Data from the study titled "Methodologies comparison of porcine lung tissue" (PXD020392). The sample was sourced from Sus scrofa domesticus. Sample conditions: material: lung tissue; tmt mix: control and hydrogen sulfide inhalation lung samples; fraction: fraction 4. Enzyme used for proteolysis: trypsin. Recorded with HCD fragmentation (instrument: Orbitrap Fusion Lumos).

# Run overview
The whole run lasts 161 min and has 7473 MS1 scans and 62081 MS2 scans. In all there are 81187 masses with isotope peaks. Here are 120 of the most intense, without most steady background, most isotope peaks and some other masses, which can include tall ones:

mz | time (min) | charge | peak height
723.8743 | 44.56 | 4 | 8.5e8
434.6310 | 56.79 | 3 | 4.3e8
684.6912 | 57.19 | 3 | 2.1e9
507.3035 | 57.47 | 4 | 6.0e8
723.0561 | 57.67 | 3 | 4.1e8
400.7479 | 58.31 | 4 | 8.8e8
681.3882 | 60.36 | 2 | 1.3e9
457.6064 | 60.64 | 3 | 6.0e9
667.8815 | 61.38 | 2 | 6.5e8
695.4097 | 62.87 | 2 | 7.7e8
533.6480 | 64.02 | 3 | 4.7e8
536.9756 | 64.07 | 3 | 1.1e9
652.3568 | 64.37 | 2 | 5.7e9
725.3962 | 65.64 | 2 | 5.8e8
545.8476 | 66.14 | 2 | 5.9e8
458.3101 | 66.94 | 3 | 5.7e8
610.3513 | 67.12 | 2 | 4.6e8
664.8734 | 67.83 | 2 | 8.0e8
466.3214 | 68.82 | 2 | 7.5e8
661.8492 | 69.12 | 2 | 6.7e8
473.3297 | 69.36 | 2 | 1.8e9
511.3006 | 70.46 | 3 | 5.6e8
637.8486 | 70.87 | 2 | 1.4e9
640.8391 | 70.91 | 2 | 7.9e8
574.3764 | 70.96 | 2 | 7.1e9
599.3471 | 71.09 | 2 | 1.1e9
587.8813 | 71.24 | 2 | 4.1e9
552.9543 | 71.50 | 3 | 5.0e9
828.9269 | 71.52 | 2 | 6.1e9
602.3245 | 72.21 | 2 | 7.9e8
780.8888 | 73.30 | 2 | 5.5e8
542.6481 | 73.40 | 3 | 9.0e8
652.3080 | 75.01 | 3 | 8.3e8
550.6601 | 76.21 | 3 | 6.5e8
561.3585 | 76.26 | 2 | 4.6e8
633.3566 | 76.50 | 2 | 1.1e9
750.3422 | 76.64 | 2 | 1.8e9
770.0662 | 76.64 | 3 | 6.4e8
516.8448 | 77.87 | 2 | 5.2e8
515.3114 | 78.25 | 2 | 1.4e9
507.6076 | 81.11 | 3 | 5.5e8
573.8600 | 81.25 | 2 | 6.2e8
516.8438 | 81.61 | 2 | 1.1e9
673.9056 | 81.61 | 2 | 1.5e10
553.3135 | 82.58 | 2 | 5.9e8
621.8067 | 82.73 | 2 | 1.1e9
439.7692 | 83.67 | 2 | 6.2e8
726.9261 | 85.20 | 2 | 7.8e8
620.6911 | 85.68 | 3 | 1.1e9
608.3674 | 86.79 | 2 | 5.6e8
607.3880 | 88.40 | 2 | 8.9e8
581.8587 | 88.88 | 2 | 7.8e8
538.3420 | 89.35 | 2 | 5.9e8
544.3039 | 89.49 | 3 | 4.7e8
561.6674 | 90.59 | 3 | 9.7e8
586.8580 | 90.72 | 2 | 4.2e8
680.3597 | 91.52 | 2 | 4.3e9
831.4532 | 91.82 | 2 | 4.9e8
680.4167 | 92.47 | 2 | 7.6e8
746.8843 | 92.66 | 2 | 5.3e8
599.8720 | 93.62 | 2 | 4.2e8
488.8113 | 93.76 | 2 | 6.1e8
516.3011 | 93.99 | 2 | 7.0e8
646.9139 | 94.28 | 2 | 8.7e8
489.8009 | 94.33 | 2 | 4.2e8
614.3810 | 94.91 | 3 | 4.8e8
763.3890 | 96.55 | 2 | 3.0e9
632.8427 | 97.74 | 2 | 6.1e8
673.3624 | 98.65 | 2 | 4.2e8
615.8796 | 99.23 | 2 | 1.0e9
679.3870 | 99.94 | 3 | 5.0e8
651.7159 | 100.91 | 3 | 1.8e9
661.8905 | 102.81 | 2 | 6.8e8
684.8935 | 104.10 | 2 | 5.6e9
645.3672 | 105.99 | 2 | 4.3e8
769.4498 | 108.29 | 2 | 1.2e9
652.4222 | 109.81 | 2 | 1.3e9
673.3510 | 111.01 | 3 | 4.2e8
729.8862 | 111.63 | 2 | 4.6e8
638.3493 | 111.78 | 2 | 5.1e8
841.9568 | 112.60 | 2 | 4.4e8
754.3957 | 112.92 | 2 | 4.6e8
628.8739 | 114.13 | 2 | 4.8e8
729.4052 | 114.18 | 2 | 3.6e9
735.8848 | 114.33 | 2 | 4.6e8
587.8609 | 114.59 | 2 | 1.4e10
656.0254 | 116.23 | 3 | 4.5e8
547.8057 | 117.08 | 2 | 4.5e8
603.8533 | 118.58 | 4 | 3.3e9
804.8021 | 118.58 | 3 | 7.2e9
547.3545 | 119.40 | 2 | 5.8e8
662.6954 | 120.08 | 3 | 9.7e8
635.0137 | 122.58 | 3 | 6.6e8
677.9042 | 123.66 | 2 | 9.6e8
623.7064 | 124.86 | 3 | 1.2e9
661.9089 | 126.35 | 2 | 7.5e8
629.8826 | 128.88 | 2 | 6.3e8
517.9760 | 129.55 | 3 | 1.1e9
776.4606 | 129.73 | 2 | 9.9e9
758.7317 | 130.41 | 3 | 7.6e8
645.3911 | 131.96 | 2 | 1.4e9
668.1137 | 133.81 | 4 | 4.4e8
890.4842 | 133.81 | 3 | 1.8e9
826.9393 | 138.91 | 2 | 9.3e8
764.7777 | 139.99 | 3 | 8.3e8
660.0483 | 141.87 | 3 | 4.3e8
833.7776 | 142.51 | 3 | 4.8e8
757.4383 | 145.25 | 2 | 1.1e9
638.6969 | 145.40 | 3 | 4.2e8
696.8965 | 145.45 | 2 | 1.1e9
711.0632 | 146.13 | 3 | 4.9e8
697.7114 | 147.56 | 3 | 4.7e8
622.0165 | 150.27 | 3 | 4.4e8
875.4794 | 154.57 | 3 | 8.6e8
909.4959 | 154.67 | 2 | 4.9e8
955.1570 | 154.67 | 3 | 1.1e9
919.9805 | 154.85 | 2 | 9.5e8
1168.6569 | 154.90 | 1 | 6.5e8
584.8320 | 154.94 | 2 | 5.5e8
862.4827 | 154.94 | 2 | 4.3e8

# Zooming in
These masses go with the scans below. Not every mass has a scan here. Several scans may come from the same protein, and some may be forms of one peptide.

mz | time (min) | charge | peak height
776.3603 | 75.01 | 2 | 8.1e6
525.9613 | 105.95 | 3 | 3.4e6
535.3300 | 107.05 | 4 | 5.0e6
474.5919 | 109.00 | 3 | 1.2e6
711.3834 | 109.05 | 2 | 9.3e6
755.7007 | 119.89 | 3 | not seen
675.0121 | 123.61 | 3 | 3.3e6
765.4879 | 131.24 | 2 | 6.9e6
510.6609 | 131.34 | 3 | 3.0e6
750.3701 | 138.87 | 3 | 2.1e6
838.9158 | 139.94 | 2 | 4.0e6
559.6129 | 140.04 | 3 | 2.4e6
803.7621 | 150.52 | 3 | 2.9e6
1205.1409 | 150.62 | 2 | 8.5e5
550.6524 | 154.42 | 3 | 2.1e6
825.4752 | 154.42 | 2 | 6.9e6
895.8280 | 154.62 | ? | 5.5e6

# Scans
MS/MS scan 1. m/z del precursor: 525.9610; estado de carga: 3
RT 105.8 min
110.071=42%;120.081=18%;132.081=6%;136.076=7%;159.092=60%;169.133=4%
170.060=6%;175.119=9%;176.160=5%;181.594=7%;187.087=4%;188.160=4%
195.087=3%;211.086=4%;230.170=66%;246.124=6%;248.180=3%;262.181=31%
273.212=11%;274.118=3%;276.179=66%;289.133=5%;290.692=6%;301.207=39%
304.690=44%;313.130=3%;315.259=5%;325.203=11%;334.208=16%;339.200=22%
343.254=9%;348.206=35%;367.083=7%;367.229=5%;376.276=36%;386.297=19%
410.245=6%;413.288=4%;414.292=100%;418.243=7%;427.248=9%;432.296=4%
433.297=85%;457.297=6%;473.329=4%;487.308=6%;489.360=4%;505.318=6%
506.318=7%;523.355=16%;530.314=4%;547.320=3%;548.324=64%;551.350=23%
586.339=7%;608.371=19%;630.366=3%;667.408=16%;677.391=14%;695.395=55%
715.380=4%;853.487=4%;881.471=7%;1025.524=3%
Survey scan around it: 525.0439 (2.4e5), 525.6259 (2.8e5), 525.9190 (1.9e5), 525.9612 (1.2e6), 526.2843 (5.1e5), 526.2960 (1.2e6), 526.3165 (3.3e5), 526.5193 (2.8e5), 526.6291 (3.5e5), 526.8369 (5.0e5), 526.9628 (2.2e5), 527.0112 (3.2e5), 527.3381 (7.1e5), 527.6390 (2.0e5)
Possible identities: {"(+229.16)-ALHGSWFDGK(+229.16)": "99%"}
Protein: Inner nuclear membrane protein Man1 (LEMD3, A0A0K1SB73)
Annotated peaks: 414.292 is b2, 433.297 is y2, 230.170 is cleaved tag, 276.179 is b3++, 548.324 is y3, 159.092 is imm W, 304.690 is b4++, 110.071 is imm H, 301.207 is b1, 376.276 is y1, 348.206 is b5++, 551.350 is b3, 339.200 is b5-H2O++, 608.371 is b4, 386.297 is a2, 120.081 is imm F, 523.355 is a3, 677.391 is b5-H2O, 273.212 is a1, 246.124 is int. SW-CO, 530.314 is y3-H2O, 274.118 is int. SW, 195.087 is int. HG, 1025.524 is y7

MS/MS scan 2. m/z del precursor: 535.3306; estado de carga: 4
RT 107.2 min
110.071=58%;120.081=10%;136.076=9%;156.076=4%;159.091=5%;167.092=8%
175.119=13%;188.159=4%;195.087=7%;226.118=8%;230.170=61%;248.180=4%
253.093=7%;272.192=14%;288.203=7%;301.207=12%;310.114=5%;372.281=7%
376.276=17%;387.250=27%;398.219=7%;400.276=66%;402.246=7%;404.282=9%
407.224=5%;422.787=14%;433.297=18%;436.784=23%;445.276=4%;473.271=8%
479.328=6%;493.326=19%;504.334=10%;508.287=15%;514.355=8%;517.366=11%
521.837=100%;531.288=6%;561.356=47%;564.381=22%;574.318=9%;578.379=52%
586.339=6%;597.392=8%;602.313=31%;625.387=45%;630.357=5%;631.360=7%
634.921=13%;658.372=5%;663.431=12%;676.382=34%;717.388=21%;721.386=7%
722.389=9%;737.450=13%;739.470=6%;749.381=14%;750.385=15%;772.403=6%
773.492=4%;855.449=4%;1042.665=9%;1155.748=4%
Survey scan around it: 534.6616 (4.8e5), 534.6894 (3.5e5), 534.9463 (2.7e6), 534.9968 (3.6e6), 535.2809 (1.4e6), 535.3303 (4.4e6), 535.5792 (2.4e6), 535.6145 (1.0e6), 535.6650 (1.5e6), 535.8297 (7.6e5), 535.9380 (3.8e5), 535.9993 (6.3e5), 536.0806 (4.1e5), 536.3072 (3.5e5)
Possible identities: {"(+229.16)-K(+229.16)GEVIGLLGHN(+0.98)GAGK(+229.16)": "50%", "(+229.16)-K(+229.16)GEVLGLLGHN(+0.98)GAGK(+229.16)": "50%"}
Protein: ATP-binding cassette sub-family A member 9 isoform X1 (A0A480IVM8)
Annotated peaks, assuming the first: 521.837 is b6++, 230.170 is cleaved tag, 110.071 is imm H, 578.379 is b7++, 561.356 is y4, 676.382 is y5, 387.250 is b3++, 436.784 is b4++, 493.326 is b5++, 433.297 is y2, 376.276 is y1, 634.921 is b8++, 663.431 is b9++, 504.334 is y3, 1042.665 is b6, 167.092 is int. GH-CO, 253.093 is int. HN(+0.98), 195.087 is int. GH, 310.114 is int. GHN(+0.98), 407.224 is y6++, 1155.748 is b7, 773.492 is b3

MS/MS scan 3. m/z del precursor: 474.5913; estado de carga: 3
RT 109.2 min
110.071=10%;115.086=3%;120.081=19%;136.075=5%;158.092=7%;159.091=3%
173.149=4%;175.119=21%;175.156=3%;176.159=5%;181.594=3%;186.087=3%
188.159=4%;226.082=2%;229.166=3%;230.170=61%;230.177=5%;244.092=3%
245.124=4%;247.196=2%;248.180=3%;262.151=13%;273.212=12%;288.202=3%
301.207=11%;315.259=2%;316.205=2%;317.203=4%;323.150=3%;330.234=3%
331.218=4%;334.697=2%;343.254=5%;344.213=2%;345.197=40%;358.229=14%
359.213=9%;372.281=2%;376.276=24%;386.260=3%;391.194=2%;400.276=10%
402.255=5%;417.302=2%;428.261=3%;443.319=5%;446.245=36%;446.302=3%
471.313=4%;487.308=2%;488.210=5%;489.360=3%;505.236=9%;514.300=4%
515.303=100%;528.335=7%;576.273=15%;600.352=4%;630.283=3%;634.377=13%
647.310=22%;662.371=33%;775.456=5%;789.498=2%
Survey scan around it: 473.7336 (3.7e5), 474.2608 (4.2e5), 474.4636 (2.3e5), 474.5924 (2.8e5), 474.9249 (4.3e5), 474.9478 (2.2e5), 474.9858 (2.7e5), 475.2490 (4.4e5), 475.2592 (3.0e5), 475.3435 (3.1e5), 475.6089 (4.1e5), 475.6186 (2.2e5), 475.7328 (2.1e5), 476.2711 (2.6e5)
Possible identities: {"(+229.16)-AVDFLAANESR": "99%"}
Protein: Inner nuclear membrane protein Man1 (LEMD3, A0A0K1SB73)
Annotated peaks: 515.303 is b3, 230.170 is cleaved tag, 662.371 is b4, 647.310 is y6, 175.119 is y1, 120.081 is imm F, 576.273 is y5, 634.377 is a4, 262.151 is y2, 273.212 is a1, 301.207 is b1, 400.276 is b2, 505.236 is y4, 158.092 is y1-NH3, 488.210 is y4-NH3, 775.456 is b5, 245.124 is y2-NH3, 186.087 is int. AN, 630.283 is y6-NH3, 244.092 is int. NE, 226.082 is int. NE-H2O, 487.308 is a3, 391.194 is y3, 372.281 is a2

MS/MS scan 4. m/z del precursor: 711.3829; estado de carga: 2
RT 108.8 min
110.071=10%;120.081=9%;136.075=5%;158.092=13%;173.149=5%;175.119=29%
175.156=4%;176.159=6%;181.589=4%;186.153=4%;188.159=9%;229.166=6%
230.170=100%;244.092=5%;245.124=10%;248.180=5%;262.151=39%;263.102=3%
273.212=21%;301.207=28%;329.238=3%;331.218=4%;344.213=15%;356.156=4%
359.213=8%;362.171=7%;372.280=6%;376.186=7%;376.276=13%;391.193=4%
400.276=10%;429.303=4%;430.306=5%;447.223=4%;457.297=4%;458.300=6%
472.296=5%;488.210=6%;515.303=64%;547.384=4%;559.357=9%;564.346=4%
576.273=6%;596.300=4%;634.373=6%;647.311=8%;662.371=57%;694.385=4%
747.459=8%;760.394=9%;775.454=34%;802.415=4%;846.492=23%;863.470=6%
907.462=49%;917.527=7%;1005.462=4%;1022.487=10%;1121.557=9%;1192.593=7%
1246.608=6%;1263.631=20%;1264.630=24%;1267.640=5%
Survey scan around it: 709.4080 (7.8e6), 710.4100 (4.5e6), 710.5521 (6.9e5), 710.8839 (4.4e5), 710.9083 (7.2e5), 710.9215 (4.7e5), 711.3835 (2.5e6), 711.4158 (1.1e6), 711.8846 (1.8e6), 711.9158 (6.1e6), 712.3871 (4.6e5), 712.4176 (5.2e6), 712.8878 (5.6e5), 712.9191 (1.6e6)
The same neutral mass as scan 3, in a different charge state and at about the same time. Shared peaks include that scan's b3, b4, b5, y1, y2, y3, y5 and y6.
Possible identities: {"(+229.16)-AVDFLAANESR": "99%"}
Protein: Inner nuclear membrane protein Man1 (LEMD3, A0A0K1SB73)
Annotated peaks: 230.170 is cleaved tag, 515.303 is b3, 662.371 is b4, 907.462 is y8, 262.151 is y2, 775.454 is b5, 175.119 is y1, 301.207 is b1, 846.492 is b6, 273.212 is a1, 158.092 is y1-NH3, 245.124 is y2-NH3, 400.276 is b2, 1022.487 is y9, 1121.557 is y10, 120.081 is imm F, 760.394 is y7, 647.311 is y6, 747.459 is a5, 362.171 is int. VDF, 376.186 is int. DFL, 917.527 is b7, 488.210 is y4-NH3, 576.273 is y5, 634.373 is a4, 372.280 is a2, 244.092 is int. NE, 447.223 is int. DFLA, 391.193 is y3, 1005.462 is y9-NH3, 263.102 is int. DF

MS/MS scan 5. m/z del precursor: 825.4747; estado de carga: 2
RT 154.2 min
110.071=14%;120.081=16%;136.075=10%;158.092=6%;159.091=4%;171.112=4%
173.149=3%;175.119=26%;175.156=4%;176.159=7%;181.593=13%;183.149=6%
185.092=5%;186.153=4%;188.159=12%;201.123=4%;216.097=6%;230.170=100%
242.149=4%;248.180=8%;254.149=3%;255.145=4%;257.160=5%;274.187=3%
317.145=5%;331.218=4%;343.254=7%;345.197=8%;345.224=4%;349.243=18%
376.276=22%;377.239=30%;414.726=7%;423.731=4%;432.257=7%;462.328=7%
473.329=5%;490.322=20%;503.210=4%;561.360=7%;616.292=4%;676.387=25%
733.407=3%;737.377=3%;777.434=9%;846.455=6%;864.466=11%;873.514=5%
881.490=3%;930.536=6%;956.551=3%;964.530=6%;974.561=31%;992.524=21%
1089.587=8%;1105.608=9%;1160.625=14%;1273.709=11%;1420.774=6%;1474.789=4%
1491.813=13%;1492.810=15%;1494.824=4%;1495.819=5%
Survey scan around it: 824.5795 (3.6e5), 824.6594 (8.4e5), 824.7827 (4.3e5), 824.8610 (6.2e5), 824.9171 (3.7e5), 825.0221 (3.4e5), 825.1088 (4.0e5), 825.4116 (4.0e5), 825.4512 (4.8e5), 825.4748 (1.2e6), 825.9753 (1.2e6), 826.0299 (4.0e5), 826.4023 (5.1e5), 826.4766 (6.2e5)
Possible identities: {"(+229.16)-FLADTSQLISAVR": "99%"}
Protein: Nesprin-2 (SYNE2, A0A8D1RU35)
Annotated peaks: 230.170 is cleaved tag, 974.561 is y9, 377.239 is b1, 175.119 is y1, 676.387 is b4, 992.524 is b7, 490.322 is b2, 349.243 is a1, 120.081 is imm F, 1160.625 is y11, 1273.709 is y12, 864.466 is b6, 777.434 is b5, 1105.608 is b8, 1089.587 is y10, 561.360 is b3, 432.257 is y4, 462.328 is a2, 846.455 is b6-H2O, 216.097 is int. SQ, 158.092 is y1-NH3, 964.530 is a7, 317.145 is int. TSQ, 873.514 is y8, 257.160 is y2-NH3, 201.123 is int. IS, 171.112 is int. AV, 242.149 is int. QL, 345.224 is y3, 274.187 is y2, 956.551 is y9-H2O

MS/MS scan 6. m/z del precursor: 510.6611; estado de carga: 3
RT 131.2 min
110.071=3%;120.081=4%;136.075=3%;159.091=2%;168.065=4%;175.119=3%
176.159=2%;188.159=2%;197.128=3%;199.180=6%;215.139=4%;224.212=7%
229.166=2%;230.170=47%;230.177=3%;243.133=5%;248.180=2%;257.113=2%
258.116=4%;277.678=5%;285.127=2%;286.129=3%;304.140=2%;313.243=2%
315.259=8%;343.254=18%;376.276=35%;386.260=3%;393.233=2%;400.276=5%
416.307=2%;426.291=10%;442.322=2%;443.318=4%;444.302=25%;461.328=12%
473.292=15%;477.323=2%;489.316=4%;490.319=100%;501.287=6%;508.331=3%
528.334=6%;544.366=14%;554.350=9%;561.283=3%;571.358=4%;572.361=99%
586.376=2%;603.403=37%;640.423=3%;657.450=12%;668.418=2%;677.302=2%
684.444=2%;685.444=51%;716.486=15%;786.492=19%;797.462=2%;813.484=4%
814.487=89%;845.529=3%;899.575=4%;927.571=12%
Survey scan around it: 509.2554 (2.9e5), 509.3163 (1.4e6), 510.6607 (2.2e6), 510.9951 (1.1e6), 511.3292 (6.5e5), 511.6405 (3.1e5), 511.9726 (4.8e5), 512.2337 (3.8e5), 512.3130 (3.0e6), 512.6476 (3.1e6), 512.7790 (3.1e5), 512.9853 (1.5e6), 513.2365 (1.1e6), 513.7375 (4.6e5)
Possible identities: {"(+229.16)-LTQLELINK(+229.16)": "99%"}
Protein: Nesprin-2 (SYNE2, A0A8D1RU35)
Annotated peaks: 490.319 is y2, 572.361 is b3, 814.487 is b5, 685.444 is b4, 230.170 is cleaved tag, 603.403 is y3, 376.276 is y1, 444.302 is b2, 786.492 is a5, 343.254 is b1, 473.292 is y2-NH3, 716.486 is y4, 544.366 is a3, 927.571 is b6, 657.450 is a4, 426.291 is b2-H2O, 554.350 is b3-H2O, 315.259 is a1, 243.133 is int. LE, 215.139 is int. LE-CO, 899.575 is a6, 845.529 is y5, 586.376 is y3-NH3, 797.462 is b5-NH3, 668.418 is b4-NH3, 416.307 is a2

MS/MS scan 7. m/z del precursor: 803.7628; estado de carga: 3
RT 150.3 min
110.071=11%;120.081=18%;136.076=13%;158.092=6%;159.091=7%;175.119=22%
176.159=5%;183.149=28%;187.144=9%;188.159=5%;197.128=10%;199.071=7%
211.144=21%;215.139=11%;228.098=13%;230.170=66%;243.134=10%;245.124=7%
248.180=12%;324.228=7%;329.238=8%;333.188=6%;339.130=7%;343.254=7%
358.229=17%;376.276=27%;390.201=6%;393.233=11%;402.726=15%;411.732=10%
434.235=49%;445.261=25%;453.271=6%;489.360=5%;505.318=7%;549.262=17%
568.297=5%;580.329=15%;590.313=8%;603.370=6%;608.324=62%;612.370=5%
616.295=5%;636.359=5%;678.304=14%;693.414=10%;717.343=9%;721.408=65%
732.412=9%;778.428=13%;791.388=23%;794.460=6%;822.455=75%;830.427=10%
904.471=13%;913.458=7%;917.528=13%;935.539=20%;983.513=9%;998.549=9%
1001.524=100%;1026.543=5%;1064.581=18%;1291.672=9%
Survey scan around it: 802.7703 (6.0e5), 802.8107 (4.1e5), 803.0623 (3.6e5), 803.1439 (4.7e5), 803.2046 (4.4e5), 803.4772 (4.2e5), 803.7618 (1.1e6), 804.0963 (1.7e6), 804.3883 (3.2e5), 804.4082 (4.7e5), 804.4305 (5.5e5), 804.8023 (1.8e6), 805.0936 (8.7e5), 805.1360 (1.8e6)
Possible identities: {"(+229.16)-QSYLTLESGTVPLLEDTASR": "99%"}
Protein: Nesprin-2 (SYNE2, A0A8D1RU35)
Annotated peaks: 1001.524 is y9, 822.455 is b5, 230.170 is cleaved tag, 721.408 is b4, 608.324 is b3, 434.235 is y4, 183.149 is int. PL-CO, 445.261 is b2, 791.388 is y7, 175.119 is y1, 211.144 is int. PL, 935.539 is b6, 1064.581 is b7, 358.229 is b1, 549.262 is y5, 580.329 is a3, 678.304 is y6, 917.528 is b6-H2O, 904.471 is y8, 136.076 is imm Y, 215.139 is int. LT, 693.414 is a4, 243.134 is int. LE, 197.128 is int. VP, 187.144 is int. LT-CO, 983.513 is y9-H2O, 1291.672 is b10-H2O, 590.313 is b3-H2O, 245.124 is y2-NH3, 324.228 is int. PLL, 453.271 is int. PLLE, 794.460 is a5, 158.092 is y1-NH3, 333.188 is y3, 568.297 is int. PLLED

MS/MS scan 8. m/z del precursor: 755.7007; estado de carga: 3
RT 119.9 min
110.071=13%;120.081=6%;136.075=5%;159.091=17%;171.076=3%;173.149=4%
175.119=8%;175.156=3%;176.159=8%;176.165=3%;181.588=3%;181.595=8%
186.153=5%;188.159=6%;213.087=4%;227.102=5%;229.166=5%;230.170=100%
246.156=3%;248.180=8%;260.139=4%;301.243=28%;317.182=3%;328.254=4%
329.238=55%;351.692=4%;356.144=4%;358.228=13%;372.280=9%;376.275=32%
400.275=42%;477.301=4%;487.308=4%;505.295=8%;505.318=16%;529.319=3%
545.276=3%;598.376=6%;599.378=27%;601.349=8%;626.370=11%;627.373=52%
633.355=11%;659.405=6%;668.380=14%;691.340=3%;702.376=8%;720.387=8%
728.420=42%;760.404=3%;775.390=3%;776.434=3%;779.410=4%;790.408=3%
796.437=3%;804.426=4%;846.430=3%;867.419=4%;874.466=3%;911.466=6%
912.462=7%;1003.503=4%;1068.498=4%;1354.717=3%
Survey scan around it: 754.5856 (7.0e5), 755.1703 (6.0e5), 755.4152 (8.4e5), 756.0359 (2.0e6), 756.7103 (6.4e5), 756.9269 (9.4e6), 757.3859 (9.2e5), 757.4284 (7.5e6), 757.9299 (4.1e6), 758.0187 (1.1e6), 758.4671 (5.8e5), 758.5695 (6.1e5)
Possible identities: {"(+229.16)-QFQSM(+15.99)AETWDQYEK(+229.16)": "99%"}
Protein: Nesprin-2 (SYNE2, A0A8D1RU35)
Annotated peaks: 230.170 is cleaved tag, 376.275 is y1, 159.091 is imm W, 505.318 is y2, 668.380 is y3, 358.228 is b1, 633.355 is b3, 720.387 is b4, 702.376 is b4-H2O, 505.295 is b2, 912.462 is y5 iso1, 911.466 is y5, 120.081 is imm F, 136.075 is imm Y, 779.410 is y4-NH3, 487.308 is y2-H2O, 1003.503 is b7-CH4SO, 867.419 is b5, 477.301 is a2, 874.466 is b6-CH4SO, 796.437 is y4

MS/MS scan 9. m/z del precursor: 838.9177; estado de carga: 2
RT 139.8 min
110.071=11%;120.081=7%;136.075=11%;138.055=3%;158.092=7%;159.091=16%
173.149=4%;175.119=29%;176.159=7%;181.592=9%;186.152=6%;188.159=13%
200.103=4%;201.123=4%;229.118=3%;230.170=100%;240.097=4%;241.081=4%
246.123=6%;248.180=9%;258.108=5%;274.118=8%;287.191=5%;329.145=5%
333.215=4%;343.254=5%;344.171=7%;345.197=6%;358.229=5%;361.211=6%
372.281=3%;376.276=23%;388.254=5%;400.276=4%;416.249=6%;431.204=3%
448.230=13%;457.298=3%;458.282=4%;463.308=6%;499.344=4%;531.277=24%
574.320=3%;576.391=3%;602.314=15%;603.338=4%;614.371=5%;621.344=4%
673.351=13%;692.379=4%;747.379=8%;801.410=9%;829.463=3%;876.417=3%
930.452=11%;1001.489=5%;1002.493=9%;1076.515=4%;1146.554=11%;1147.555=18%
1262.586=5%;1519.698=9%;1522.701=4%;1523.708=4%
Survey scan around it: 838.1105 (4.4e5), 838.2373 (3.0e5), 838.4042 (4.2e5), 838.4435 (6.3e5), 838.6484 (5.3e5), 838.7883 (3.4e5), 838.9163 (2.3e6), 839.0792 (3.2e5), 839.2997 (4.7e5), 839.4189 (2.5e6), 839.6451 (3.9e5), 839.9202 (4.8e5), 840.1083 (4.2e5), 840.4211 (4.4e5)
Possible identities: {"(+229.16)-WDAAQEAVESWR": "99%"}
Protein: Nesprin-2 (SYNE2, A0A8D1RU35)
Annotated peaks: 230.170 is cleaved tag, 175.119 is y1, 531.277 is b2, 159.091 is imm W, 602.314 is b3, 673.351 is b4, 448.230 is y3, 930.452 is b6, 1146.554 is y10, 801.410 is b5, 747.379 is y6, 344.171 is y2-NH3, 158.092 is y1-NH3, 416.249 is b1, 258.108 is int. DAA, 329.145 is int. AQE, 1001.489 is b7, 388.254 is a1, 574.320 is a3, 876.417 is y7, 431.204 is y3-NH3

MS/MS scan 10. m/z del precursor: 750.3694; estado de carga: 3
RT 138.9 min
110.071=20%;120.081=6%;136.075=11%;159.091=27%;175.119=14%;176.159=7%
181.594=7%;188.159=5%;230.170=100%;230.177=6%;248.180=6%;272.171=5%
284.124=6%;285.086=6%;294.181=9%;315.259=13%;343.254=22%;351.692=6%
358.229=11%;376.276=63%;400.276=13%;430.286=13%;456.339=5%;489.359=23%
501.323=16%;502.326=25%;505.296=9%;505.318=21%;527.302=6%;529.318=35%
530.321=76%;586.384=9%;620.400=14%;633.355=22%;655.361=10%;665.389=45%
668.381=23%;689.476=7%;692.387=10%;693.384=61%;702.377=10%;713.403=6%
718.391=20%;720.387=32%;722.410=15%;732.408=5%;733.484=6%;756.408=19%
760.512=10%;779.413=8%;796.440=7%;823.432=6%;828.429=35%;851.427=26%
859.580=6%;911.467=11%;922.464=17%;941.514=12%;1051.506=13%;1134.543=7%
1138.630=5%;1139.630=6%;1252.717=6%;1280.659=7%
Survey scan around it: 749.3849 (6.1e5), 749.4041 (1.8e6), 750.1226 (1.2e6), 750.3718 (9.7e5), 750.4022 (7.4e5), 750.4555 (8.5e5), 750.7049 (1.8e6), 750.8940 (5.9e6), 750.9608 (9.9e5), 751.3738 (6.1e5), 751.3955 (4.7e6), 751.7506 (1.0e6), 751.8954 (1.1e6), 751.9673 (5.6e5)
Relative to scan 8, this peptide measures about 15.99 Da lighter. The peaks in common include scan 8's b2, b3, b4, y1, y2, y3, y4 and y5. Moved by the same mass: scan 8's b5 to 851.427.
Possible identities: {"(+229.16)-QFQSMAETWDQYEK(+229.16)": "99%"}
Protein: Nesprin-2 (SYNE2, A0A8D1RU35)
Annotated peaks: 230.170 is cleaved tag, 376.276 is y1, 720.387 is b4, 159.091 is imm W, 851.427 is b5, 668.381 is y3, 633.355 is b3, 505.318 is y2, 922.464 is b6, 1051.506 is b7, 911.467 is y5, 136.075 is imm Y, 358.229 is b1, 692.387 is a4, 702.377 is b4-H2O, 505.296 is b2, 779.413 is y4-NH3, 796.440 is y4, 1134.543 is b8-H2O, 120.081 is imm F, 823.432 is a5

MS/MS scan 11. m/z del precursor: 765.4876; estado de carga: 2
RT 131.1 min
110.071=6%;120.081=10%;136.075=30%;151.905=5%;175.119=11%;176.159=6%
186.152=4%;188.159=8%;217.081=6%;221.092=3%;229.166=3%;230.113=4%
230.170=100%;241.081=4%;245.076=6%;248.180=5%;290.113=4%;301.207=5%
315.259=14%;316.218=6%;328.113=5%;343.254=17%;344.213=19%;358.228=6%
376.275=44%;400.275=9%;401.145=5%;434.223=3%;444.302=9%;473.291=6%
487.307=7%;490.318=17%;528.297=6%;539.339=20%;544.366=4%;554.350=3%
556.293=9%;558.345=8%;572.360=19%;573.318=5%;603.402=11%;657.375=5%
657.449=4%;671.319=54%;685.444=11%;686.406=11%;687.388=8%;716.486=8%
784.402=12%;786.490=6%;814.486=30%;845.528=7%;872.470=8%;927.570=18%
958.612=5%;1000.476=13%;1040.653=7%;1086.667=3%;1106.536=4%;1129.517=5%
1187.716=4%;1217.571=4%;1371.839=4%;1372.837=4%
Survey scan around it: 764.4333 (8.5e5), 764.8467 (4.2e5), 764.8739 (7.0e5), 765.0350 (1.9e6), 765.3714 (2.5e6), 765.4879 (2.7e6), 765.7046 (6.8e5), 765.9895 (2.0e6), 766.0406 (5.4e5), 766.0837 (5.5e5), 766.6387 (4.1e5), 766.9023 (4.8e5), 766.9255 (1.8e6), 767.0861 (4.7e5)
The same neutral mass as scan 6, in a different charge state and at about the same time. Recurring here: scan 6's b4, b5, b6, y1, y2, y3, y4 and y5.
Possible identities: {"(+229.16)-LTQLELINK(+229.16)": "99%"}
Protein: Nesprin-2 (SYNE2, A0A8D1RU35)
Annotated peaks: 230.170 is cleaved tag, 376.275 is y1, 814.486 is b5, 572.360 is b3, 927.570 is b6, 343.254 is b1, 490.318 is y2, 315.259 is a1, 603.402 is y3, 685.444 is b4, 444.302 is b2, 716.486 is y4, 1040.653 is b7, 845.528 is y5, 473.291 is y2-NH3, 786.490 is a5, 958.612 is y6, 544.366 is a3, 1187.716 is y8, 657.449 is a4, 1086.667 is y7, 554.350 is b3-H2O

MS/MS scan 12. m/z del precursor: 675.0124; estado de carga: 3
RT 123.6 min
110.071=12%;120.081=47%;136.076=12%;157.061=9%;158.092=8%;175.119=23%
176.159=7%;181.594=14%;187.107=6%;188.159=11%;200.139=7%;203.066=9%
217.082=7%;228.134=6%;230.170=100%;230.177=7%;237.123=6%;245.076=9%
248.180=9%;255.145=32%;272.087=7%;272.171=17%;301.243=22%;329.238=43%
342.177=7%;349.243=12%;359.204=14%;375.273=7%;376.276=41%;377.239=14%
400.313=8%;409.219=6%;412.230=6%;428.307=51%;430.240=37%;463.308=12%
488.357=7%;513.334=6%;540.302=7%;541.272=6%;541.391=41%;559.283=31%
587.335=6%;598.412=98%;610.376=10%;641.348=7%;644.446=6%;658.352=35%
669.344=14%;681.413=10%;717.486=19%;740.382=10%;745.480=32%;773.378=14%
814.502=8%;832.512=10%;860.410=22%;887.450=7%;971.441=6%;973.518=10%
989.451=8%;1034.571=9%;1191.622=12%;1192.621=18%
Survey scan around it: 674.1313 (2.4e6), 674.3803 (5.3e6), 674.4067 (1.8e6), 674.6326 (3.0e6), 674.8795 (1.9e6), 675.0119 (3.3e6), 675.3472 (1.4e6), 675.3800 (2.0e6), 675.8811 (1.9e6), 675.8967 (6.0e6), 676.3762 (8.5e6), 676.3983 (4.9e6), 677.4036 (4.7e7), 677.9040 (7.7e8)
Possible identities: {"(+229.16)-VVLGFSSDESDVEASPR": "99%"}
Protein: Inner nuclear membrane protein Man1 (LEMD3, A0A0K1SB73)
Annotated peaks: 230.170 is cleaved tag, 598.412 is b4, 428.307 is b2, 120.081 is imm F, 329.238 is b1, 541.391 is b3, 430.240 is y4, 658.352 is y6, 255.145 is y2-NH3, 745.480 is b5, 559.283 is y5, 175.119 is y1, 860.410 is y8, 301.243 is a1, 717.486 is a5, 272.171 is y2, 359.204 is y3, 773.378 is y7, 832.512 is b6, 1034.571 is b8, 203.066 is int. SD, 245.076 is int. DE, 158.092 is y1-NH3, 989.451 is y9, 814.502 is b6-H2O, 400.313 is a2, 217.082 is int. ES, 342.177 is y3-NH3, 971.441 is y9-H2O, 541.272 is y5-H2O, 412.230 is y4-H2O

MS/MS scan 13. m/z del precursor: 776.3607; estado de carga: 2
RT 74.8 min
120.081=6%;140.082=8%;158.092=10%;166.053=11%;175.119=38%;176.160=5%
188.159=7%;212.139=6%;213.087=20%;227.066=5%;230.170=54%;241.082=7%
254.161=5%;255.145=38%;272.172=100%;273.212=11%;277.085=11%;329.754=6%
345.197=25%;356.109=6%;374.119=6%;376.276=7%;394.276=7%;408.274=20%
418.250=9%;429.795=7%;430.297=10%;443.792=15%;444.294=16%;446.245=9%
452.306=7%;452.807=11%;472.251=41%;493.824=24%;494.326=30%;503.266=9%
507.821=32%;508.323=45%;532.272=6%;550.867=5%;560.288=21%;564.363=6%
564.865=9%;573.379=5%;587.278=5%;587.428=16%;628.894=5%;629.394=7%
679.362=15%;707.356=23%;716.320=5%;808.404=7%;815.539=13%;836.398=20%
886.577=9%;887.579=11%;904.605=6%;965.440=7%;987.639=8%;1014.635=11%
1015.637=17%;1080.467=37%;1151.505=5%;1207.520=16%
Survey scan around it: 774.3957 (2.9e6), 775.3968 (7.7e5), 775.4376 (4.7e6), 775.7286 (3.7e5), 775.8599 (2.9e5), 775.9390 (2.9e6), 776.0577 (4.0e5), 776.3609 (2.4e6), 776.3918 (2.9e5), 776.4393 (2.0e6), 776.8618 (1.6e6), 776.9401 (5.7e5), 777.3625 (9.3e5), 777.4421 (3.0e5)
Possible identities: {"(+229.16)-DTGGFEEDAEPR": "99%"}
Protein: 45 kDa calcium-binding protein (SDF4, A0A8D1JW90)
Annotated peaks: 272.172 is y2, 230.170 is cleaved tag, 472.251 is y4, 255.145 is y2-NH3, 175.119 is y1, 1080.467 is b8, 345.197 is b1, 707.356 is b5, 560.288 is b4, 836.398 is b6, 1207.520 is y11, 679.362 is a5, 158.092 is y1-NH3, 418.250 is a2, 446.245 is b2, 503.266 is b3, 965.440 is b7, 808.404 is a6, 120.081 is imm F, 356.109 is int. EED-H2O, 374.119 is int. EED, 587.278 is y5, 1151.505 is b9, 254.161 is y2-H2O, 716.320 is y6

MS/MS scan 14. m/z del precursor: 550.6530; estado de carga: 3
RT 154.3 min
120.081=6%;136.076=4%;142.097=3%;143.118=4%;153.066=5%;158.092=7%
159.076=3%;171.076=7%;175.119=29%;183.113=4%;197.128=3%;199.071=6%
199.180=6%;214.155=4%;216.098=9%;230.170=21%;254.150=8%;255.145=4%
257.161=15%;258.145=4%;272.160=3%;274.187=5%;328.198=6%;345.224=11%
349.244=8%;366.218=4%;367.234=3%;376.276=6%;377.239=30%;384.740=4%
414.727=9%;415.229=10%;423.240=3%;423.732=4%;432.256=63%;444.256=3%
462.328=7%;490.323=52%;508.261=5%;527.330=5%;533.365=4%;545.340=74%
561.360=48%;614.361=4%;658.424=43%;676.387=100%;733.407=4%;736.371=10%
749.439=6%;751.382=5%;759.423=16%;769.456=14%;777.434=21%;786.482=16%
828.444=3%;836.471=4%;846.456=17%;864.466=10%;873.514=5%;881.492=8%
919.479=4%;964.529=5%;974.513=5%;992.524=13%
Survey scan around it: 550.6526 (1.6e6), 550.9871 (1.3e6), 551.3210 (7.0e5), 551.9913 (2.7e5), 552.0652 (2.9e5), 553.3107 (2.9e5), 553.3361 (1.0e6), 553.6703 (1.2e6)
Same neutral mass as scan 5, in a different charge state and at about the same time. Recurring here: scan 5's b5, b6, b7, y1, y2, y3, y4 and y8.
Possible identities: {"(+229.16)-FLADTSQLISAVR": "99%"}
Protein: Nesprin-2 (SYNE2, A0A8D1RU35)
Annotated peaks: 676.387 is b4, 545.340 is y5, 432.256 is y4, 490.323 is b2, 561.360 is b3, 658.424 is y6, 377.239 is b1, 175.119 is y1, 777.434 is b5, 230.170 is cleaved tag, 846.456 is b6-H2O, 786.482 is y7, 759.423 is b5-H2O, 257.161 is y2-NH3, 769.456 is y7-NH3, 992.524 is b7, 345.224 is y3, 864.466 is b6, 415.229 is y4-NH3, 216.098 is int. SQ, 254.150 is int. ISA-H2O, 349.244 is a1, 158.092 is y1-NH3, 462.328 is a2, 120.081 is imm F, 328.198 is y3-NH3, 749.439 is a5, 964.529 is a7, 274.187 is y2, 873.514 is y8, 974.513 is b7-H2O, 527.330 is y5-H2O, 258.145 is int. SAV, 836.471 is a6, 533.365 is a3, 384.740 is y7-H2O++, 159.076 is int. SA, 272.160 is int. ISA

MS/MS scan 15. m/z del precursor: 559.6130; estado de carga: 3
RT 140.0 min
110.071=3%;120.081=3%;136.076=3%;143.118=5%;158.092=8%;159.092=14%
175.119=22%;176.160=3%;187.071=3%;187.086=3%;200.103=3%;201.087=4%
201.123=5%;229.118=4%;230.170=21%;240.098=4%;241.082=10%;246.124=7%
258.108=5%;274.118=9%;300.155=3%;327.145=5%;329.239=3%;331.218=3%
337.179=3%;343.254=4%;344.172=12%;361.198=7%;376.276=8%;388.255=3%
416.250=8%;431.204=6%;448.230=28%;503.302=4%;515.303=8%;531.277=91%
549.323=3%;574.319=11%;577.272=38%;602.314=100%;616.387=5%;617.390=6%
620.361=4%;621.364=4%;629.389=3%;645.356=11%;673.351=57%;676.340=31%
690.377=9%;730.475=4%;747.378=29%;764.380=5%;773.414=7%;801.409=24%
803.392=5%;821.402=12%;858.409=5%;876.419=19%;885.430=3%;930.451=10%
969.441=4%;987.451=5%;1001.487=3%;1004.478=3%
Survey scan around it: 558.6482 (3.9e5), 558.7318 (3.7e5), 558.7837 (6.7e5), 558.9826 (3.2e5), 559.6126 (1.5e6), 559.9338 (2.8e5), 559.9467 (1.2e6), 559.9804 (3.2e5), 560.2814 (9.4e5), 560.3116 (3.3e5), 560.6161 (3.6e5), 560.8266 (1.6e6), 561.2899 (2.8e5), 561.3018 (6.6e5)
Same neutral mass as scan 9, at another charge and at about the same time. Recurring here: scan 9's b4, b5, b6, b7, y1, y3, y6 and y7.
Possible identities: {"(+229.16)-WDAAQEAVESWR": "99%"}
Protein: Nesprin-2 (SYNE2, A0A8D1RU35)
Annotated peaks: 602.314 is b3, 531.277 is b2, 673.351 is b4, 577.272 is y4, 676.340 is y5, 747.378 is y6, 448.230 is y3, 801.409 is b5, 175.119 is y1, 230.170 is cleaved tag, 876.419 is y7, 159.092 is imm W, 344.172 is y2-NH3, 574.319 is a3, 645.356 is a4, 930.451 is b6, 274.118 is int. SW, 416.250 is b1, 158.092 is y1-NH3, 361.198 is y2, 773.414 is a5, 246.124 is int. SW-CO, 431.204 is y3-NH3, 201.123 is int. VE-CO, 987.451 is y8-NH3, 258.108 is int. QE, 858.409 is y7-H2O, 229.118 is int. VE, 201.087 is int. EA, 240.098 is int. QE-H2O, 388.255 is a1, 300.155 is int. EAV, 200.103 is int. AQ, 1004.478 is y8, 1001.487 is b7, 187.071 is int. DA

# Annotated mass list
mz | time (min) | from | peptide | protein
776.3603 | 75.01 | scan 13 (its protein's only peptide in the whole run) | (+229.16)-DTGGFEEDAEPR | SDF4 (rests on one peptide)
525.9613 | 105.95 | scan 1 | (+229.16)-ALHGSWFDGK(+229.16) | LEMD3
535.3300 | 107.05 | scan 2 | (+229.16)-K(+229.16)GEVIGLLGHN(+0.98)GAGK(+229.16) (I or L uncertain) | ATP-binding cassette sub-family A member 9 isoform X1 (A0A480IVM8)
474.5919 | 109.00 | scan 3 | (+229.16)-AVDFLAANESR | LEMD3
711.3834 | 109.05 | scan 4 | (+229.16)-AVDFLAANESR | LEMD3
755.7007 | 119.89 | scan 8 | (+229.16)-QFQSM(+15.99)AETWDQYEK(+229.16) | SYNE2
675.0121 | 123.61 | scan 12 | (+229.16)-VVLGFSSDESDVEASPR | LEMD3
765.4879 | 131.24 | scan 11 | (+229.16)-LTQLELINK(+229.16) | SYNE2
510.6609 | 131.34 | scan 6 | (+229.16)-LTQLELINK(+229.16) | SYNE2
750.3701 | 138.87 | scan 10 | (+229.16)-QFQSMAETWDQYEK(+229.16) | SYNE2
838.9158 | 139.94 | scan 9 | (+229.16)-WDAAQEAVESWR | SYNE2
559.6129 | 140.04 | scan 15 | (+229.16)-WDAAQEAVESWR | SYNE2
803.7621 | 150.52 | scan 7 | (+229.16)-QSYLTLESGTVPLLEDTASR | SYNE2
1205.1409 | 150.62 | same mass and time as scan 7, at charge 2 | (+229.16)-QSYLTLESGTVPLLEDTASR | SYNE2
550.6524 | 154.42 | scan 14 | (+229.16)-FLADTSQLISAVR | SYNE2
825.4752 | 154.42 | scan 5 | (+229.16)-FLADTSQLISAVR | SYNE2
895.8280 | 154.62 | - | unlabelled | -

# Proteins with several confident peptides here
- Scans 1, 3, 4 and 12: 3 peptides of Inner nuclear membrane protein Man1 (LEMD3, A0A0K1SB73). These scans cover residues 134-150, 719-729 and 850-859 of its 911 residues.
- Scans 5, 6, 7, 8, 9, 10, 11, 14 and 15: 5 peptides of Nesprin-2 (SYNE2, A0A8D1RU35). These scans cover residues 5227-5246, 5712-5724, 5801-5814, 6187-6195 and 6664-6675 of its 6940 residues.